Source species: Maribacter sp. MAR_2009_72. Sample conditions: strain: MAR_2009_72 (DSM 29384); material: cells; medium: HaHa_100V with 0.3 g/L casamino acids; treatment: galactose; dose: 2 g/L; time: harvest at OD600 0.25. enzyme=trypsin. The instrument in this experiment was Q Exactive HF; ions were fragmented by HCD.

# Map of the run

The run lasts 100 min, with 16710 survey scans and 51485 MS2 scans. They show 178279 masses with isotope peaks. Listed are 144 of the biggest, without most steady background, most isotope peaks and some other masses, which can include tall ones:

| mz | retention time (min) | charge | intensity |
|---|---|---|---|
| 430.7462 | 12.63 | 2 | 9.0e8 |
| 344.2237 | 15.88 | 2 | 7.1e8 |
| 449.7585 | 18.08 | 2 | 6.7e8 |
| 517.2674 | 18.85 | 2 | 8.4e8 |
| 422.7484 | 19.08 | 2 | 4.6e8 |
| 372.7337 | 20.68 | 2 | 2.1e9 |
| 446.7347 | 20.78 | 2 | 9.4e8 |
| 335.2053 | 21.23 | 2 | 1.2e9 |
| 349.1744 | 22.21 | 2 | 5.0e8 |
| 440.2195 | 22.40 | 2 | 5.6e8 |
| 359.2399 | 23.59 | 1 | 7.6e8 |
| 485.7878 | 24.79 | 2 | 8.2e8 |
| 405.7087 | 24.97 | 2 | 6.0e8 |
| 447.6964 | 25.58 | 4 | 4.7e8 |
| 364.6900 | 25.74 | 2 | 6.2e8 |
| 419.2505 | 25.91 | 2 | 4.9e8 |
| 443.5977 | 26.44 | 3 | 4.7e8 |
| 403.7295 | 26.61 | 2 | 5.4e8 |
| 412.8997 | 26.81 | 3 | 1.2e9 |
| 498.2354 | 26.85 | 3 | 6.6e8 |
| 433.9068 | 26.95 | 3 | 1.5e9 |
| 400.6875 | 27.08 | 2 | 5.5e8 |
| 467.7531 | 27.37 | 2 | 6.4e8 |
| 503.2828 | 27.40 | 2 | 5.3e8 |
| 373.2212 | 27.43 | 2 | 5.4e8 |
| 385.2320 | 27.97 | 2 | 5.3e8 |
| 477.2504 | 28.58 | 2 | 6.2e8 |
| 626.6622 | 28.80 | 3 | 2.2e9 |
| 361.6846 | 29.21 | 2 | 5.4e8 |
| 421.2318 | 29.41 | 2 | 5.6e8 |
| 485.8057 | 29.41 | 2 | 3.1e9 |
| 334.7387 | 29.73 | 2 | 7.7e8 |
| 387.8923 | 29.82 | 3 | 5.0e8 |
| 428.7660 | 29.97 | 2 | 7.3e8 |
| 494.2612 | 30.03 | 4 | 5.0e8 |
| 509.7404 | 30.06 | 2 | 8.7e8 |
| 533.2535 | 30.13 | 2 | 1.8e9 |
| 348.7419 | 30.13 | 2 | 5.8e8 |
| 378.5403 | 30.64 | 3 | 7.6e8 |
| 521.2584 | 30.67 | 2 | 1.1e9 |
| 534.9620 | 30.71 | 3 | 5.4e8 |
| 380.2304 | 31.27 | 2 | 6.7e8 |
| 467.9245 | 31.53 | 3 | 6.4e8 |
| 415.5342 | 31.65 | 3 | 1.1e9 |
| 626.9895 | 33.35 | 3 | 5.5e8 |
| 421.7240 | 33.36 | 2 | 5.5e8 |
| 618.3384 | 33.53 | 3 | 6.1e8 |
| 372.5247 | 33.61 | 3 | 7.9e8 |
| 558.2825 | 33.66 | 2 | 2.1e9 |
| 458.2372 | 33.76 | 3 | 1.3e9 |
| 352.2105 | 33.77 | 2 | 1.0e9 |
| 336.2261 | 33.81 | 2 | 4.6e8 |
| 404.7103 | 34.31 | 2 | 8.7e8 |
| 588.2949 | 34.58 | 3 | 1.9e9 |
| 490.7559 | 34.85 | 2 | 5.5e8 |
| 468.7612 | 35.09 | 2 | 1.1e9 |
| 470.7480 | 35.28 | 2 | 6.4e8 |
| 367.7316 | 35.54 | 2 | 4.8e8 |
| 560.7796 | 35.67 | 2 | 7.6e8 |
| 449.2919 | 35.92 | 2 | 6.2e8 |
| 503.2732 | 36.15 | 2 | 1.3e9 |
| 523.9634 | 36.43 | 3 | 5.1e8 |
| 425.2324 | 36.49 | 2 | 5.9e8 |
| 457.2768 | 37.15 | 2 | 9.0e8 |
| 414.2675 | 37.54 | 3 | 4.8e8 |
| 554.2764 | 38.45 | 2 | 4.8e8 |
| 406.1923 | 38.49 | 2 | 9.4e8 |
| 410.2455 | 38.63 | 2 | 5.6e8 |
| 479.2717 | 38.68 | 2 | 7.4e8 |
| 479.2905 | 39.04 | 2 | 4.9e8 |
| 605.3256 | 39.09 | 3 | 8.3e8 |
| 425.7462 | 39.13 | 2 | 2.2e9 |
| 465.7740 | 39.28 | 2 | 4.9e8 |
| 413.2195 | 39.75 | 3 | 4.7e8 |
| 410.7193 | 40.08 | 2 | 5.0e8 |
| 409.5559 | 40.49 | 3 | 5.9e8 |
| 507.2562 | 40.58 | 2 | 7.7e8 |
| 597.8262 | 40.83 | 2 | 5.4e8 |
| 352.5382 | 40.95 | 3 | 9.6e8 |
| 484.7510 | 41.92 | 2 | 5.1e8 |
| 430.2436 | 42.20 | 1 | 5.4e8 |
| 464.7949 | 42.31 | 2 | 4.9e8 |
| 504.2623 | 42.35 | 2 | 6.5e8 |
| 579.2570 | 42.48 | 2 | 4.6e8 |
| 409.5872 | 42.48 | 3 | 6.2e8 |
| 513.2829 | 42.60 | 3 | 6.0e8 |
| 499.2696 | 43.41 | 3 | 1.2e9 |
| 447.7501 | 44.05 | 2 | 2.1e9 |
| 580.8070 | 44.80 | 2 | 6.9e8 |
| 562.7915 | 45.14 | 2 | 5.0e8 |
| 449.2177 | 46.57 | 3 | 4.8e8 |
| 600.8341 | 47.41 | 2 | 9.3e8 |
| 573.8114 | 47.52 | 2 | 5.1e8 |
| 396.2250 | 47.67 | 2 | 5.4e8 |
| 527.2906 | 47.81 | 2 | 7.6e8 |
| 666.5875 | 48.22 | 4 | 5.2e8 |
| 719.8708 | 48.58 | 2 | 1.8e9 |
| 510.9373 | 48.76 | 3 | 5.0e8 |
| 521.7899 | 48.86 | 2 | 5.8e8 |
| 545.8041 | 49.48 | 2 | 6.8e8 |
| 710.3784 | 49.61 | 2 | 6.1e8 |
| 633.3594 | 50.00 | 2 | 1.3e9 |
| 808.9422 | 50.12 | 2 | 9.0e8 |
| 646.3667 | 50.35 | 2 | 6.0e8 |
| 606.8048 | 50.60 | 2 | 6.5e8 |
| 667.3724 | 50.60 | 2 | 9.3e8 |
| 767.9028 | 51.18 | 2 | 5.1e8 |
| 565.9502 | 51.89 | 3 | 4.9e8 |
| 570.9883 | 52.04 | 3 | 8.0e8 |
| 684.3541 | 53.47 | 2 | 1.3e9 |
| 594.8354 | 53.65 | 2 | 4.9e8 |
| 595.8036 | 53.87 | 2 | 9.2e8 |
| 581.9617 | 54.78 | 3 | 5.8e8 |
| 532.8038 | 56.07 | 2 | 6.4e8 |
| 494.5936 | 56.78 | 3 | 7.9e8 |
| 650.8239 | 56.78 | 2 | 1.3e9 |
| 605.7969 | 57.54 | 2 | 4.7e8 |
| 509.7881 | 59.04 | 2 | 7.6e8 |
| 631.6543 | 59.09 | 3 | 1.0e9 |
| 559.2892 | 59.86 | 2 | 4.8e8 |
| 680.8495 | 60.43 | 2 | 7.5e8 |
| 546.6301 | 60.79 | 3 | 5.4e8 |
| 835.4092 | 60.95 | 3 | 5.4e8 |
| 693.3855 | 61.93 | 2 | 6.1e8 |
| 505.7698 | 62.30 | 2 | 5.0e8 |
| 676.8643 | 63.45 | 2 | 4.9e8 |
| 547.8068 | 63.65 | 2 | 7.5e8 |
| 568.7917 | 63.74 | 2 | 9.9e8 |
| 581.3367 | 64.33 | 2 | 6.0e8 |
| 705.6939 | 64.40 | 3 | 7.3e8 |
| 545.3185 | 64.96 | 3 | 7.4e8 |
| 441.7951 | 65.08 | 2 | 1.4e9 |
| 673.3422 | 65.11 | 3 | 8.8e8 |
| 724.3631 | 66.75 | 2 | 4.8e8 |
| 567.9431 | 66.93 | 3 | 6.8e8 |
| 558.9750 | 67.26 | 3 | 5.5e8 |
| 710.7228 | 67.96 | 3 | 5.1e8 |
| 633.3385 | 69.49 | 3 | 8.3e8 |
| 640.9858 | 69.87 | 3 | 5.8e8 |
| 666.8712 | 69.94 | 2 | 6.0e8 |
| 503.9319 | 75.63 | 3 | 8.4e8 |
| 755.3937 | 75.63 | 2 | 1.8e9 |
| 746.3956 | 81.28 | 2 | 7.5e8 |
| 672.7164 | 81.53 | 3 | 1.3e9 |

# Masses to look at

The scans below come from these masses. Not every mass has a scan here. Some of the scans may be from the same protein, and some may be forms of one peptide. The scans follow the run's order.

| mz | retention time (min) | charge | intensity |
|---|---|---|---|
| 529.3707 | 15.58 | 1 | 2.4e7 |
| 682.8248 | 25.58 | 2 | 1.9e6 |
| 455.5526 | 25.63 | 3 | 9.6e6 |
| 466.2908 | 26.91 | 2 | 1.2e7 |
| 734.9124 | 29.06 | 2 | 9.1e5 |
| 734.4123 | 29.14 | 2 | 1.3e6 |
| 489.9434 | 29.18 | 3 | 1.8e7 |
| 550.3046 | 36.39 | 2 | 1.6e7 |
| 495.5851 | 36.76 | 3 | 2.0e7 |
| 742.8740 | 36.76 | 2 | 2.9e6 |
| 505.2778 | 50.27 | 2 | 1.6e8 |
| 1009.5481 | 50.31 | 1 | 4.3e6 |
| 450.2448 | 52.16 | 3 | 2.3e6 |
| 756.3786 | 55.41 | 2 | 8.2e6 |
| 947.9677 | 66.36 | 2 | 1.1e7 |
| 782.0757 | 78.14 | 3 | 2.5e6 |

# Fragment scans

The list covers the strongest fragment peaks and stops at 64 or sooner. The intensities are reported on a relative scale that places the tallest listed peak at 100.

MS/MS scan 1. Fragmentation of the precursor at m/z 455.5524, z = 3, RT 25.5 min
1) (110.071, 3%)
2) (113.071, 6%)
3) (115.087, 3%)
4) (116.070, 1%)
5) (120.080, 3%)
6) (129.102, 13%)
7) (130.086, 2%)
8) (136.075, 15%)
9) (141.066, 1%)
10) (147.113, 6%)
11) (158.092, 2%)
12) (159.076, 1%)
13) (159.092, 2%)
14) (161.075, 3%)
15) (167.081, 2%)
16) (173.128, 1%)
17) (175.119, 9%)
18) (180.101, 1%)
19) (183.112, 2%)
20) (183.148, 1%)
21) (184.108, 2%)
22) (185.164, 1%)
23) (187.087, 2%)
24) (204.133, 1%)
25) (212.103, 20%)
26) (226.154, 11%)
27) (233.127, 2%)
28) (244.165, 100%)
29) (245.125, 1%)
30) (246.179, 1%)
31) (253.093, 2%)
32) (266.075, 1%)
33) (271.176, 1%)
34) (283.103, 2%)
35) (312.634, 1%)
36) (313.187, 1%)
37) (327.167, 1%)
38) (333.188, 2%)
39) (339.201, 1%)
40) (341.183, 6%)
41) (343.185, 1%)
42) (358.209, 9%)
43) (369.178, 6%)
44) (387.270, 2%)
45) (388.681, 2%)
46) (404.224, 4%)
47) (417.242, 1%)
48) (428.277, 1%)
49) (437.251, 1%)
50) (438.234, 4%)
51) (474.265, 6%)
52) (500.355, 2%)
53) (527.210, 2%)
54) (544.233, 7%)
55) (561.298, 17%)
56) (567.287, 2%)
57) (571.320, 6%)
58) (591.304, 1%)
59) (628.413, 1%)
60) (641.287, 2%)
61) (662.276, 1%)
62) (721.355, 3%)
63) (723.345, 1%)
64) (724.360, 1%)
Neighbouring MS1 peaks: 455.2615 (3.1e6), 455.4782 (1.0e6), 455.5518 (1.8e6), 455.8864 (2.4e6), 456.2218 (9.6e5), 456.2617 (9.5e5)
Assigned peaks:
y1 175.119
y3 417.242
y4 474.265
y5 561.298
y6 724.360
b5 544.233
b6 641.287
y1-NH3 158.092
b5-NH3 527.210
b6-NH3++ 312.634
a2 159.076
immonium Y 136.075
Leading candidate: GEKDNPYSGIER
Posterior probability: 0.99

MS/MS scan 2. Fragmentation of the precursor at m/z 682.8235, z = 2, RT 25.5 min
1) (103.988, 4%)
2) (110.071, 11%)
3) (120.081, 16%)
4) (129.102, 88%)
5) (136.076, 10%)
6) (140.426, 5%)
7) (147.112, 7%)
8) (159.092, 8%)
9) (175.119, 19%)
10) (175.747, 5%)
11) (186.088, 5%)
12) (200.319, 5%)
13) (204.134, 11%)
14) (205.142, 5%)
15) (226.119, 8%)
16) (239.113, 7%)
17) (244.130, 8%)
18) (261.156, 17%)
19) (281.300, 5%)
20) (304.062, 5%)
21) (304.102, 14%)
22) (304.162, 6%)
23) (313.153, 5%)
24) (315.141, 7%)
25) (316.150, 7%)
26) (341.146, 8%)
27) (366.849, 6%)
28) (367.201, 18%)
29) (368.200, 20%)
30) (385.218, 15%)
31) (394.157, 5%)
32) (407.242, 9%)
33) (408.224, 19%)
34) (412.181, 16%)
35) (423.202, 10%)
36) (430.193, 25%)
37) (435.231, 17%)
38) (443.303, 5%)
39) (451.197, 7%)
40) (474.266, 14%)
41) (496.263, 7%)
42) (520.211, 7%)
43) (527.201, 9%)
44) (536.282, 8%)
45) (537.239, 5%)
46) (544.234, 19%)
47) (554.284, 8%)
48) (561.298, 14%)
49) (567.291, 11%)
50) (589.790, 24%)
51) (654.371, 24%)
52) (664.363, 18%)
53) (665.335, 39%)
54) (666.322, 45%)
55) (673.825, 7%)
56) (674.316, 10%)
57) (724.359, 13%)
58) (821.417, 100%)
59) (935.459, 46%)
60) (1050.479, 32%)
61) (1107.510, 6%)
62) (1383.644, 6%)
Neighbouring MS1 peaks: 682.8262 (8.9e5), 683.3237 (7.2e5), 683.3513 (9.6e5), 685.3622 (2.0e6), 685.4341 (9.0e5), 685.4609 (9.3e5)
Same neutral mass as scan 1, in a different charge state and at about the same time. Shared peaks include scan 1's b5, y1, y4, y5 and y6.
Assigned peaks:
y1 175.119
y2 304.162
y4 474.266
y5 561.298
y6 724.359
y7 821.417
y8 935.459
y9 1050.479
y10++ 589.790
b4 430.193
b5 544.234
b4-H2O 412.181
b5-NH3 527.201
p-H2O++ 673.825
p-NH3++ 674.316
immonium Y 136.076
Leading candidate: GEKDNPYSGIER
Posterior probability: 0.99

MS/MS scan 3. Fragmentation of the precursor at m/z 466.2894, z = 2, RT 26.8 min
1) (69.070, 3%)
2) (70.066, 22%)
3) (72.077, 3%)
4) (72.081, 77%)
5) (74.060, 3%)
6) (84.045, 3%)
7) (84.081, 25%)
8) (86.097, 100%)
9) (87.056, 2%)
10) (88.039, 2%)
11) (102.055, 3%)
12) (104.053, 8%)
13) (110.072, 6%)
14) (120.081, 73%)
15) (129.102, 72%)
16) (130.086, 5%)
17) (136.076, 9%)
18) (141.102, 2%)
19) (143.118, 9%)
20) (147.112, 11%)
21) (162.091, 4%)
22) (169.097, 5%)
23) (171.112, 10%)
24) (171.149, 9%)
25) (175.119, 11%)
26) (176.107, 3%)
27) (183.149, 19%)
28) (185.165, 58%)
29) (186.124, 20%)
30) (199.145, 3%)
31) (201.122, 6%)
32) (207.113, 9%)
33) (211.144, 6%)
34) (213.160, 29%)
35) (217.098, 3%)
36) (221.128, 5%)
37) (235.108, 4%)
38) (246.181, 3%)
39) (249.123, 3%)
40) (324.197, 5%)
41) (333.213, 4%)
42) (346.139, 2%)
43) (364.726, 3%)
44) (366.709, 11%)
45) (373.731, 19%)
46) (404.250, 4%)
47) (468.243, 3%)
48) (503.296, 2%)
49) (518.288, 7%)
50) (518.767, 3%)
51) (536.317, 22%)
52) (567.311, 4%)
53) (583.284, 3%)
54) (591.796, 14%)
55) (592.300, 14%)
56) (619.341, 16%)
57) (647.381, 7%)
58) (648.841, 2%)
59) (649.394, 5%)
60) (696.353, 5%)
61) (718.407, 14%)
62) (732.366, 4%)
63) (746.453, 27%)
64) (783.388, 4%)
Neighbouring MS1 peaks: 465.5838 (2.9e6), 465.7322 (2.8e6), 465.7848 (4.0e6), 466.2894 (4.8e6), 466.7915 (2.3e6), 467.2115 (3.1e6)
Assigned peaks:
y1 175.119
y4 536.317
y6 746.453
y6++ 373.731
b2 186.124
y6-H2O++ 364.726
b2-NH3 169.097
immonium P 70.066
immonium T 74.060
immonium K-NH3 84.081
immonium L/I 86.097
immonium F 120.081
Leading candidate: GKPITFIR
Posterior probability: 0.45

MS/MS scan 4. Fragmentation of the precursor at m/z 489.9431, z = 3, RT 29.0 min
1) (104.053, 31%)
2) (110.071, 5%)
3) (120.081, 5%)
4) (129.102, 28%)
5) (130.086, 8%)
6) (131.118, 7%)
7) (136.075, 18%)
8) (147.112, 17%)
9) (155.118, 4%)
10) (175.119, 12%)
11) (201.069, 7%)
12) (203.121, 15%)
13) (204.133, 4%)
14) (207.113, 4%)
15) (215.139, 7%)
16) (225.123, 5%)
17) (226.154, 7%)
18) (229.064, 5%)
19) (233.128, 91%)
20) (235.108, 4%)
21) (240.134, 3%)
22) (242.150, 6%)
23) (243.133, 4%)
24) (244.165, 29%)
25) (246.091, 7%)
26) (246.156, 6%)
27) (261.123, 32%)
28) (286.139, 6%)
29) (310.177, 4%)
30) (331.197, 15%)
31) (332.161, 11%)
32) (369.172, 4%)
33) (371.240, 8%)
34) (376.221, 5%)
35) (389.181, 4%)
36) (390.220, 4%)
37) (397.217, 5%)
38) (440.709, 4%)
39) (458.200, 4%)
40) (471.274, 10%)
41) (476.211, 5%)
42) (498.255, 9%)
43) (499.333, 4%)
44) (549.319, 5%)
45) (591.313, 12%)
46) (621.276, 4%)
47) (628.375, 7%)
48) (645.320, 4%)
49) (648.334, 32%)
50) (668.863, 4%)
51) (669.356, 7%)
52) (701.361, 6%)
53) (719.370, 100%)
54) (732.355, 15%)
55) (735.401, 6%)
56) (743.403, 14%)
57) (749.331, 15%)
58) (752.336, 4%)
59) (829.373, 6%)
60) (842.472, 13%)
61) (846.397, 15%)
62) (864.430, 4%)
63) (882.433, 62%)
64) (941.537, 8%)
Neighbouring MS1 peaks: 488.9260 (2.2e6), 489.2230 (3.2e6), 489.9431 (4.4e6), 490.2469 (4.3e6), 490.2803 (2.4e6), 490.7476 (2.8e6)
Assigned peaks:
y1 175.119
y3 371.240
y4 499.333
y5 628.375
y6 743.403
y7 842.472
y8 941.537
y8++ 471.274
y10++ 549.319
b2 242.150
y12-H2O++ 668.863
y12-NH3++ 669.356
b2-NH3 225.123
Leading candidate: IQEGVVVDEKPVR
Posterior probability: 0.90

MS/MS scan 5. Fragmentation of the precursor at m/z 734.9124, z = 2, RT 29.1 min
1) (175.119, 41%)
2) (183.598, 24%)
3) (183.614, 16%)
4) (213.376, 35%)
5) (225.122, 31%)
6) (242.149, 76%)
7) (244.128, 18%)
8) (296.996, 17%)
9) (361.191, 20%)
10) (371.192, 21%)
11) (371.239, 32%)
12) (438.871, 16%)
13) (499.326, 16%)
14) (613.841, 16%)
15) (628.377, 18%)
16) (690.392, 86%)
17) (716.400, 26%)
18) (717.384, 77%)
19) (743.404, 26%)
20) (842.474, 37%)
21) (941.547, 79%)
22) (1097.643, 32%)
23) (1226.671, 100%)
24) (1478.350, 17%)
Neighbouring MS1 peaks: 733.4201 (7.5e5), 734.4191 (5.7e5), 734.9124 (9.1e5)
Assigned peaks:
y1 175.119
y3 371.239
y5 628.377
y6 743.404
y7 842.474
y8 941.547
y10 1097.643
y11 1226.671
y11++ 613.841
b2 242.149
b3 371.192
b2-NH3 225.122
Leading candidate: IQEGVVVDEKPVR as its M+1 isotope
Posterior probability: 0.99

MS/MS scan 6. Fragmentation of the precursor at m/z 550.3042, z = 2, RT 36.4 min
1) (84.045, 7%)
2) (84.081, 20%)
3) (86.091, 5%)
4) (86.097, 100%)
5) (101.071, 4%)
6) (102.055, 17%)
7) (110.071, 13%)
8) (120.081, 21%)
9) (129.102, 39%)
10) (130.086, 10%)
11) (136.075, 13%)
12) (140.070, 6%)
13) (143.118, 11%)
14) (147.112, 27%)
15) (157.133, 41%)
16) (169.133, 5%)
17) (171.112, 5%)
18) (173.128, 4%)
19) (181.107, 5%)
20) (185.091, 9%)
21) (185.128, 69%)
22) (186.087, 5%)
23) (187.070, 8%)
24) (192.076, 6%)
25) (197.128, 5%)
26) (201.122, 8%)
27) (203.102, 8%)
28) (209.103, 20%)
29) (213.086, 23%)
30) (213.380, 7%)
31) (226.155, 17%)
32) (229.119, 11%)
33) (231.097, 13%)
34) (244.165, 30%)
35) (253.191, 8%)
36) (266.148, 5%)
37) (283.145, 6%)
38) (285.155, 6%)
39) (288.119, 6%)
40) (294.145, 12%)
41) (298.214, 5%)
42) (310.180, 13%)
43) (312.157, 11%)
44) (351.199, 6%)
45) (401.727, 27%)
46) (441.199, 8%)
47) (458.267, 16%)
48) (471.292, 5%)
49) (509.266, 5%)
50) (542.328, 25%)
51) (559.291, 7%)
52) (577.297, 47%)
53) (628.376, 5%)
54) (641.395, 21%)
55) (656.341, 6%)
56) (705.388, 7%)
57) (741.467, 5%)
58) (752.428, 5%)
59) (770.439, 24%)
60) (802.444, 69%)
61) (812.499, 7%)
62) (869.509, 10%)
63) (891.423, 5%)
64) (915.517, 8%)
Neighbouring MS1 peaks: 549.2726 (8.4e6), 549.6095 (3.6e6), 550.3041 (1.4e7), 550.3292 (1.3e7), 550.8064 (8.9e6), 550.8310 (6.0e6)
Assigned peaks:
y1 147.112
y2 244.165
y4 471.292
y5 542.328
y6 641.395
y7 770.439
y8 869.509
b2 231.097
y1-H2O 129.102
y1-NH3 130.086
y2-H2O 226.155
y7-H2O 752.428
b2-H2O 213.086
b3-H2O 312.157
b4-H2O 441.199
a1 102.055
a2 203.102
internal-VAN 285.155
immonium E-H2O 84.045
immonium K-NH3 84.081
immonium L/I 86.097
Leading candidate: ETVEVANLPK
Posterior probability: 0.99
Apparently also in the isolation window: ALLPKPEGFK/2 at m/z 550.33, with b2 185.128, b3 298.214, y3 351.199, y5 577.297, y6 705.388, y7 802.444

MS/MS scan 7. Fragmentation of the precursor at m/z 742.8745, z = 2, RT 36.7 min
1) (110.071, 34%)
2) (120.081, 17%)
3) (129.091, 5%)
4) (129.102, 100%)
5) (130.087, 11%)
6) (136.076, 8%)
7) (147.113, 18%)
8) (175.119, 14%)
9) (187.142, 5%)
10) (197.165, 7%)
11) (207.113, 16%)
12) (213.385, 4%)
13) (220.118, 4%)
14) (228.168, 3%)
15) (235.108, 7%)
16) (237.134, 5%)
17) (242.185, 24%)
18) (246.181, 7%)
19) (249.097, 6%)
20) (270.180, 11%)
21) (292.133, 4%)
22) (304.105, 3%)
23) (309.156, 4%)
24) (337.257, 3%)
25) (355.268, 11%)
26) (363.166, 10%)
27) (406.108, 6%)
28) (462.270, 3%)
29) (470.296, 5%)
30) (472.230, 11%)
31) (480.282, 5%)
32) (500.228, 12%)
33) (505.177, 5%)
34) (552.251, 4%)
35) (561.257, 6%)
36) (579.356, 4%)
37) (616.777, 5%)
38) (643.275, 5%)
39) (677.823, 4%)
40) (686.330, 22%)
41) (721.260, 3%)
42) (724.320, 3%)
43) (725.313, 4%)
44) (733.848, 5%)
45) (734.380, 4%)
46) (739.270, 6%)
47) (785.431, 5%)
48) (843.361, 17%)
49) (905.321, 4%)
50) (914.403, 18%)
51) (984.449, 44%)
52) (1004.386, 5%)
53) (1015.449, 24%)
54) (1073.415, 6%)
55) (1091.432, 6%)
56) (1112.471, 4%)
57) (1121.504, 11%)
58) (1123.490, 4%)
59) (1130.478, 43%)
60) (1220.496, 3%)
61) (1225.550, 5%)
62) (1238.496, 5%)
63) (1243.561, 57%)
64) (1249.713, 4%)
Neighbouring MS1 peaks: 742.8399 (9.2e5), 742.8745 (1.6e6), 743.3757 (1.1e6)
Assigned peaks:
y1 175.119
y7 843.361
y8 914.403
y9 1015.449
y10 1130.478
y11 1243.561
y12++ 686.330
b2 242.185
b3 355.268
b4 470.296
y10-H2O 1112.471
y11-H2O 1225.550
y12-NH3++ 677.823
b3-H2O 337.257
immonium Y 136.076
Leading candidate: IKIDTATGSYMER
Posterior probability: 0.99

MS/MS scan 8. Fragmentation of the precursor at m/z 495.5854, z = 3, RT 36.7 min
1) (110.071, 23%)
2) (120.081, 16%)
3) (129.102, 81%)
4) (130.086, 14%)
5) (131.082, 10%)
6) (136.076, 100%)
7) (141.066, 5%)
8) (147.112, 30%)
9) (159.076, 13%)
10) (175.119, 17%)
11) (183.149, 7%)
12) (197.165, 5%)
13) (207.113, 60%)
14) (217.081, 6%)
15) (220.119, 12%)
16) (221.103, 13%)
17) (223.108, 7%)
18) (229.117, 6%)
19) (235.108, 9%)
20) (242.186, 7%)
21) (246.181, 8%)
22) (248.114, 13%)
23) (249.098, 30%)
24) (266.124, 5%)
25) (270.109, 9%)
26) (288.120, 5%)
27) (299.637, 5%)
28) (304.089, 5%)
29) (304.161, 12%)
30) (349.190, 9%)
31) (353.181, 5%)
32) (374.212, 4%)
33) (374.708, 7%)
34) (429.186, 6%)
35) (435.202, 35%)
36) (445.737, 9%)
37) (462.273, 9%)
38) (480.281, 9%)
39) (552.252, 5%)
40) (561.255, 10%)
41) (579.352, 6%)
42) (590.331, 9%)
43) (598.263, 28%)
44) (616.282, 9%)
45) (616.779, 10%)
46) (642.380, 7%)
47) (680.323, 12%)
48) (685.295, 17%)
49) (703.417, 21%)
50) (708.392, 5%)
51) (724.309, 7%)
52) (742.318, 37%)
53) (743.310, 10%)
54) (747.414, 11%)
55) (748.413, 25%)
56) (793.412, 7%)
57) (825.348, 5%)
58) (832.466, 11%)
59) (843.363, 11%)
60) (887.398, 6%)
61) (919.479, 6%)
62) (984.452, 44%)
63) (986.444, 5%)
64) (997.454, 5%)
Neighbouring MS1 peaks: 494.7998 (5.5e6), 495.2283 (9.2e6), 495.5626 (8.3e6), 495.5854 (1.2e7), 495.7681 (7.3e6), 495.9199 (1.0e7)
Same neutral mass as scan 7, at another charge and at about the same time. Recurring here: that scan's b2, y1 and y7.
Assigned peaks:
y1 175.119
y2 304.161
y3 435.202
y4 598.263
y4++ 299.637
y5 685.295
y6 742.318
y7 843.363
b2 242.186
b6 642.380
y6-H2O 724.309
y7-H2O 825.348
immonium Y 136.076
Leading candidate: IKIDTATGSYMER
Posterior probability: 0.99
Apparently also in the isolation window: ASELQIAMK/2 at m/z 495.77, with y1 147.112, b2 159.076, b3 288.120, y3 349.190, y4 462.273, y5 590.331, y6 703.417

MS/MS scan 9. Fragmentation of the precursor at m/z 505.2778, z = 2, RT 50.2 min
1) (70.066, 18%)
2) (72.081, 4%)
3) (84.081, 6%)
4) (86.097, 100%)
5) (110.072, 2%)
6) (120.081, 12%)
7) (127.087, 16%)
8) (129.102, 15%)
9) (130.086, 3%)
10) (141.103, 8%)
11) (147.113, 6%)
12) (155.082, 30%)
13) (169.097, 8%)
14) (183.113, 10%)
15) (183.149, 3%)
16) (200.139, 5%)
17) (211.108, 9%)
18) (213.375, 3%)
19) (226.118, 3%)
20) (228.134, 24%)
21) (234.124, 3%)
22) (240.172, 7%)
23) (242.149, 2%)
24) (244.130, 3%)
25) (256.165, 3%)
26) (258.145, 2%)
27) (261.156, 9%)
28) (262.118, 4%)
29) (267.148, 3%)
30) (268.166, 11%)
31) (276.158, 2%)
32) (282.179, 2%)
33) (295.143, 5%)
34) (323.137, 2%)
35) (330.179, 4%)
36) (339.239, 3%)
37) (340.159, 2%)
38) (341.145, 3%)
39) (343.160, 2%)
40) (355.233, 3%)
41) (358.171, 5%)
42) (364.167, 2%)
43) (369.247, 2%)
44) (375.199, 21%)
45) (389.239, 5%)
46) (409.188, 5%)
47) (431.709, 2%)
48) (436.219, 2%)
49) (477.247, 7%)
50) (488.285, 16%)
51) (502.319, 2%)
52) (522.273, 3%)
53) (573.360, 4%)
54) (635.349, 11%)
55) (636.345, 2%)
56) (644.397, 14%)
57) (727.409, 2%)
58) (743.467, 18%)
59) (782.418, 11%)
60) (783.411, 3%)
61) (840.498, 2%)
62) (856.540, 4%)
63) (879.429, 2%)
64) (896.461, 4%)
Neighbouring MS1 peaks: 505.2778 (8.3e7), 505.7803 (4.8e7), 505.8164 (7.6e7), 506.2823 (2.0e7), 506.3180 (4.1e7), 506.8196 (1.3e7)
Assigned peaks:
y1 147.113
y2 261.156
y4 488.285
y6 782.418
y7 896.461
b2 228.134
b3 375.199
b4 522.273
b5 635.349
y1-H2O 129.102
y1-NH3 130.086
y2-NH3 244.130
y7-NH3 879.429
b2-NH3 211.108
b3-NH3 358.171
a2 200.139
internal-NF-CO 234.124
internal-NF 262.118
internal-FF-CO 267.148
internal-FF 295.143
internal-NFF 409.188
immonium K-NH3 84.081
immonium L/I 86.097
immonium F 120.081
Leading candidate: INFFINNK
Posterior probability: 0.99
Apparently also in the isolation window: GPIVAAILEK/2 at m/z 505.82, with b2 155.082, b3 268.166, y3 389.239, y4 502.319, y5 573.360, y6 644.397, y7 743.467

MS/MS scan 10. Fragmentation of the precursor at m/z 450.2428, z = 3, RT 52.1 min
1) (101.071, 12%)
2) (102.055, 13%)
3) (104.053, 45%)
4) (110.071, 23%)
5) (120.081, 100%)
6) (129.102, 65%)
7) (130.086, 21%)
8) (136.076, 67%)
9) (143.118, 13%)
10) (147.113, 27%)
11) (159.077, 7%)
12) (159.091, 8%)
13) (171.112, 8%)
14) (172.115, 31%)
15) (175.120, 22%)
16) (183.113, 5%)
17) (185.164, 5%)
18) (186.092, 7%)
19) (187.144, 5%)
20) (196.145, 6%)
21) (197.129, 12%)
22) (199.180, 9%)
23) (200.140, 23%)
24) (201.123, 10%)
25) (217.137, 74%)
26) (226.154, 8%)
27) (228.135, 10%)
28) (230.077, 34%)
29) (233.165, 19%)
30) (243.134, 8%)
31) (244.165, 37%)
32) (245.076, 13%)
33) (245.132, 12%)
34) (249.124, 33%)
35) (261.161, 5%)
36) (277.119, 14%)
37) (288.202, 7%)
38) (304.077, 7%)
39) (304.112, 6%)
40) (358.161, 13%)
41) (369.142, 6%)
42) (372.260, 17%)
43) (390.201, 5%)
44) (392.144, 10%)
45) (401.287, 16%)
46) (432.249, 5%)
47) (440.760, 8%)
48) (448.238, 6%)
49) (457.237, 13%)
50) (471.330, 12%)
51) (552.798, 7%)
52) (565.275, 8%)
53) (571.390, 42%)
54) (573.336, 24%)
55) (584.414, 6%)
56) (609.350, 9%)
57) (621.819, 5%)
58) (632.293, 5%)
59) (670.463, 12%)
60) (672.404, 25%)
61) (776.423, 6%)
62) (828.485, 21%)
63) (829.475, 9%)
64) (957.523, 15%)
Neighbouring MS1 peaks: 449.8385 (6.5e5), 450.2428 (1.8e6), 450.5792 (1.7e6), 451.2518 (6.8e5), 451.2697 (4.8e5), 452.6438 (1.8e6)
Assigned peaks:
y1 147.113
y2 244.165
y3 372.260
y4 471.330
y5 584.414
y7 828.485
y8 957.523
y9++ 552.798
y10++ 609.350
b2 245.132
y1-H2O 129.102
y1-NH3 130.086
y2-H2O 226.154
a2 217.137
internal-DEL 358.161
internal-LFE 390.201
internal-FED 392.144
immonium E 102.055
immonium M 104.053
immonium F 120.081
Leading candidate: MLFEDELVKPK
Posterior probability: 0.99

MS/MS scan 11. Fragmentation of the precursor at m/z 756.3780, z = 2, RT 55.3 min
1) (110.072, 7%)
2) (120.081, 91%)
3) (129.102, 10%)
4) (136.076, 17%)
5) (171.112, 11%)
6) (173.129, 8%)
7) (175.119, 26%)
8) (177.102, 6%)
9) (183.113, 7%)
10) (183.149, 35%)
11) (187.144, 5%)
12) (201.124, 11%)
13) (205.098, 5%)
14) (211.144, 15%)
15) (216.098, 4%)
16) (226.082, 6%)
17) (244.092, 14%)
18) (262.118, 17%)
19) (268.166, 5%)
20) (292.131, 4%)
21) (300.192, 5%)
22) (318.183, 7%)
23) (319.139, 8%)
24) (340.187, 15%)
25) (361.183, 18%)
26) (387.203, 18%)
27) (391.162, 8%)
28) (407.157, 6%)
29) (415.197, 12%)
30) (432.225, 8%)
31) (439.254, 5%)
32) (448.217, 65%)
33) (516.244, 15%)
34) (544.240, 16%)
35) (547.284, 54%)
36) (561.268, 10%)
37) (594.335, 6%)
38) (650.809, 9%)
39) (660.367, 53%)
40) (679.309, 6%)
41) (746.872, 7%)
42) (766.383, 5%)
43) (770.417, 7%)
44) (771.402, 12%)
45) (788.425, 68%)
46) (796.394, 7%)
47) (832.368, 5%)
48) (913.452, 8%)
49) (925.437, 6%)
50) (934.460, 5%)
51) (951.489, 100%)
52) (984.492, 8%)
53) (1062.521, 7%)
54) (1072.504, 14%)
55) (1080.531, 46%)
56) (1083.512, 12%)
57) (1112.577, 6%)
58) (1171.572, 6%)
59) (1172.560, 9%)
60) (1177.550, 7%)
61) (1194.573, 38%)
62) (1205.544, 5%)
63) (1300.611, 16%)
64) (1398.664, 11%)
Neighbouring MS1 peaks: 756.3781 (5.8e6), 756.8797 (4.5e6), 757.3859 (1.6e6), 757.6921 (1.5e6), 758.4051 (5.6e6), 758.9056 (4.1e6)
Assigned peaks:
y1 175.119
y3 361.183
y4 448.217
y5 547.284
y6 660.367
y7 788.425
y8 951.489
y9 1080.531
y10 1194.573
y12 1398.664
b2 171.112
b3 318.183
b4 432.225
b5 561.268
y7-H2O 770.417
y7-NH3 771.402
y8-NH3 934.460
y9-H2O 1062.521
y10-NH3 1177.550
b4-NH3 415.197
b5-NH3 544.240
internal-GF-CO 177.102
internal-GF 205.098
internal-NE-CO 216.098
internal-NE-H2O 226.082
internal-NE 244.092
internal-FN 262.118
internal-YQ 292.131
internal-LVS 300.192
internal-GFN 319.139
internal-FNE 391.162
internal-NEY 407.157
immonium F 120.081
immonium Y 136.076
Leading candidate: LGFNEYQLVSGER
Posterior probability: 0.99

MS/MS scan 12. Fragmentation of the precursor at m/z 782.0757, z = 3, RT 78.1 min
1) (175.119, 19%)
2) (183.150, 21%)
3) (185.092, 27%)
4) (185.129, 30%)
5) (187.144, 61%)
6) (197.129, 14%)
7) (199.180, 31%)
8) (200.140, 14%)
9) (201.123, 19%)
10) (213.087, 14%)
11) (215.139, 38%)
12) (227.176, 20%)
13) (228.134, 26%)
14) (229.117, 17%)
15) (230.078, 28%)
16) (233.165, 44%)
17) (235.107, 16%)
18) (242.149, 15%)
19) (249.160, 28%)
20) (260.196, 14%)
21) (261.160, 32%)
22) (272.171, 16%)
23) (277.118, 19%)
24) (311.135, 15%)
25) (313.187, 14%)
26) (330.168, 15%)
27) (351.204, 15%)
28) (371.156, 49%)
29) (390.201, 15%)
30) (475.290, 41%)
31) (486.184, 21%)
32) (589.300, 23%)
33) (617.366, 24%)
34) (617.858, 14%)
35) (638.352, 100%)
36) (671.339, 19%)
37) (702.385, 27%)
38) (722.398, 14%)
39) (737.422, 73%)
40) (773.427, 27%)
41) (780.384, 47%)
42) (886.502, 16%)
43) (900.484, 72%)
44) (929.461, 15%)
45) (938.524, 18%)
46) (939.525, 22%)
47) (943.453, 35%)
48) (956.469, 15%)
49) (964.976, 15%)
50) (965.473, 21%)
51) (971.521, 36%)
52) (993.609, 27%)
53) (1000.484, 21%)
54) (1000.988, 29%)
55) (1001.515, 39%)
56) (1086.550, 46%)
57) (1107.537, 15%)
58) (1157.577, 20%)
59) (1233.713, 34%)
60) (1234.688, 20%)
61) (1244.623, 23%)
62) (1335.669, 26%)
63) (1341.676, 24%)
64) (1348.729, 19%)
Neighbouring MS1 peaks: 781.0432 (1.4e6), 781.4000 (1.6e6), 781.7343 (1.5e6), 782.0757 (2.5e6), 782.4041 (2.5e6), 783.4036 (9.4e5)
Assigned peaks:
y1 175.119
y11 1234.688
y12 1348.729
y17++ 1001.515
b6 589.300
Leading candidate: TAGIVM[Oxidation]PFYNGREYGLGLTLR
Posterior probability: 0.75

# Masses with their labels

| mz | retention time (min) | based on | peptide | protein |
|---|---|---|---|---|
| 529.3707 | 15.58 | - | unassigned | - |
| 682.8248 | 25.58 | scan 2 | GEKDNPYSGIER | - |
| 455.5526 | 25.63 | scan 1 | GEKDNPYSGIER | - |
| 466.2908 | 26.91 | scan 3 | GKPITFIR (only a guess) | - |
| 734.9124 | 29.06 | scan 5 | IQEGVVVDEKPVR as its M+1 isotope | - |
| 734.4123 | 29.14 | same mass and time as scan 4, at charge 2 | IQEGVVVDEKPVR | - |
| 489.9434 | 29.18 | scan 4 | IQEGVVVDEKPVR | - |
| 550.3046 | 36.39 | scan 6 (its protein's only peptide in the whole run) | ETVEVANLPK | 2-iminobutanoate/2-iminopropanoate deaminase (A0A1H4QB42) (rests on one peptide) |
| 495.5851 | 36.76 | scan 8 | IKIDTATGSYMER | - |
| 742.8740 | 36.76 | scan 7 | IKIDTATGSYMER | - |
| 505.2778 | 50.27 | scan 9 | INFFINNK | - |
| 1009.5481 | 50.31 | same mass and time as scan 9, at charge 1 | INFFINNK | - |
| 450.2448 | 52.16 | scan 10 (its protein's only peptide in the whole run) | MLFEDELVKPK | Cytochrome oxidase maturation protein, cbb3-type (A0A1H4TY33) (rests on one peptide) |
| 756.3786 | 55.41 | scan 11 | LGFNEYQLVSGER | - |
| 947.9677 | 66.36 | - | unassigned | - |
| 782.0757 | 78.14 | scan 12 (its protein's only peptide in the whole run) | TAGIVM[Oxidation]PFYNGREYGLGLTLR (uncertain) | Phosphatase PAP2 family protein (A0ABU7IYB1), if the peptide is right (rests on one peptide) |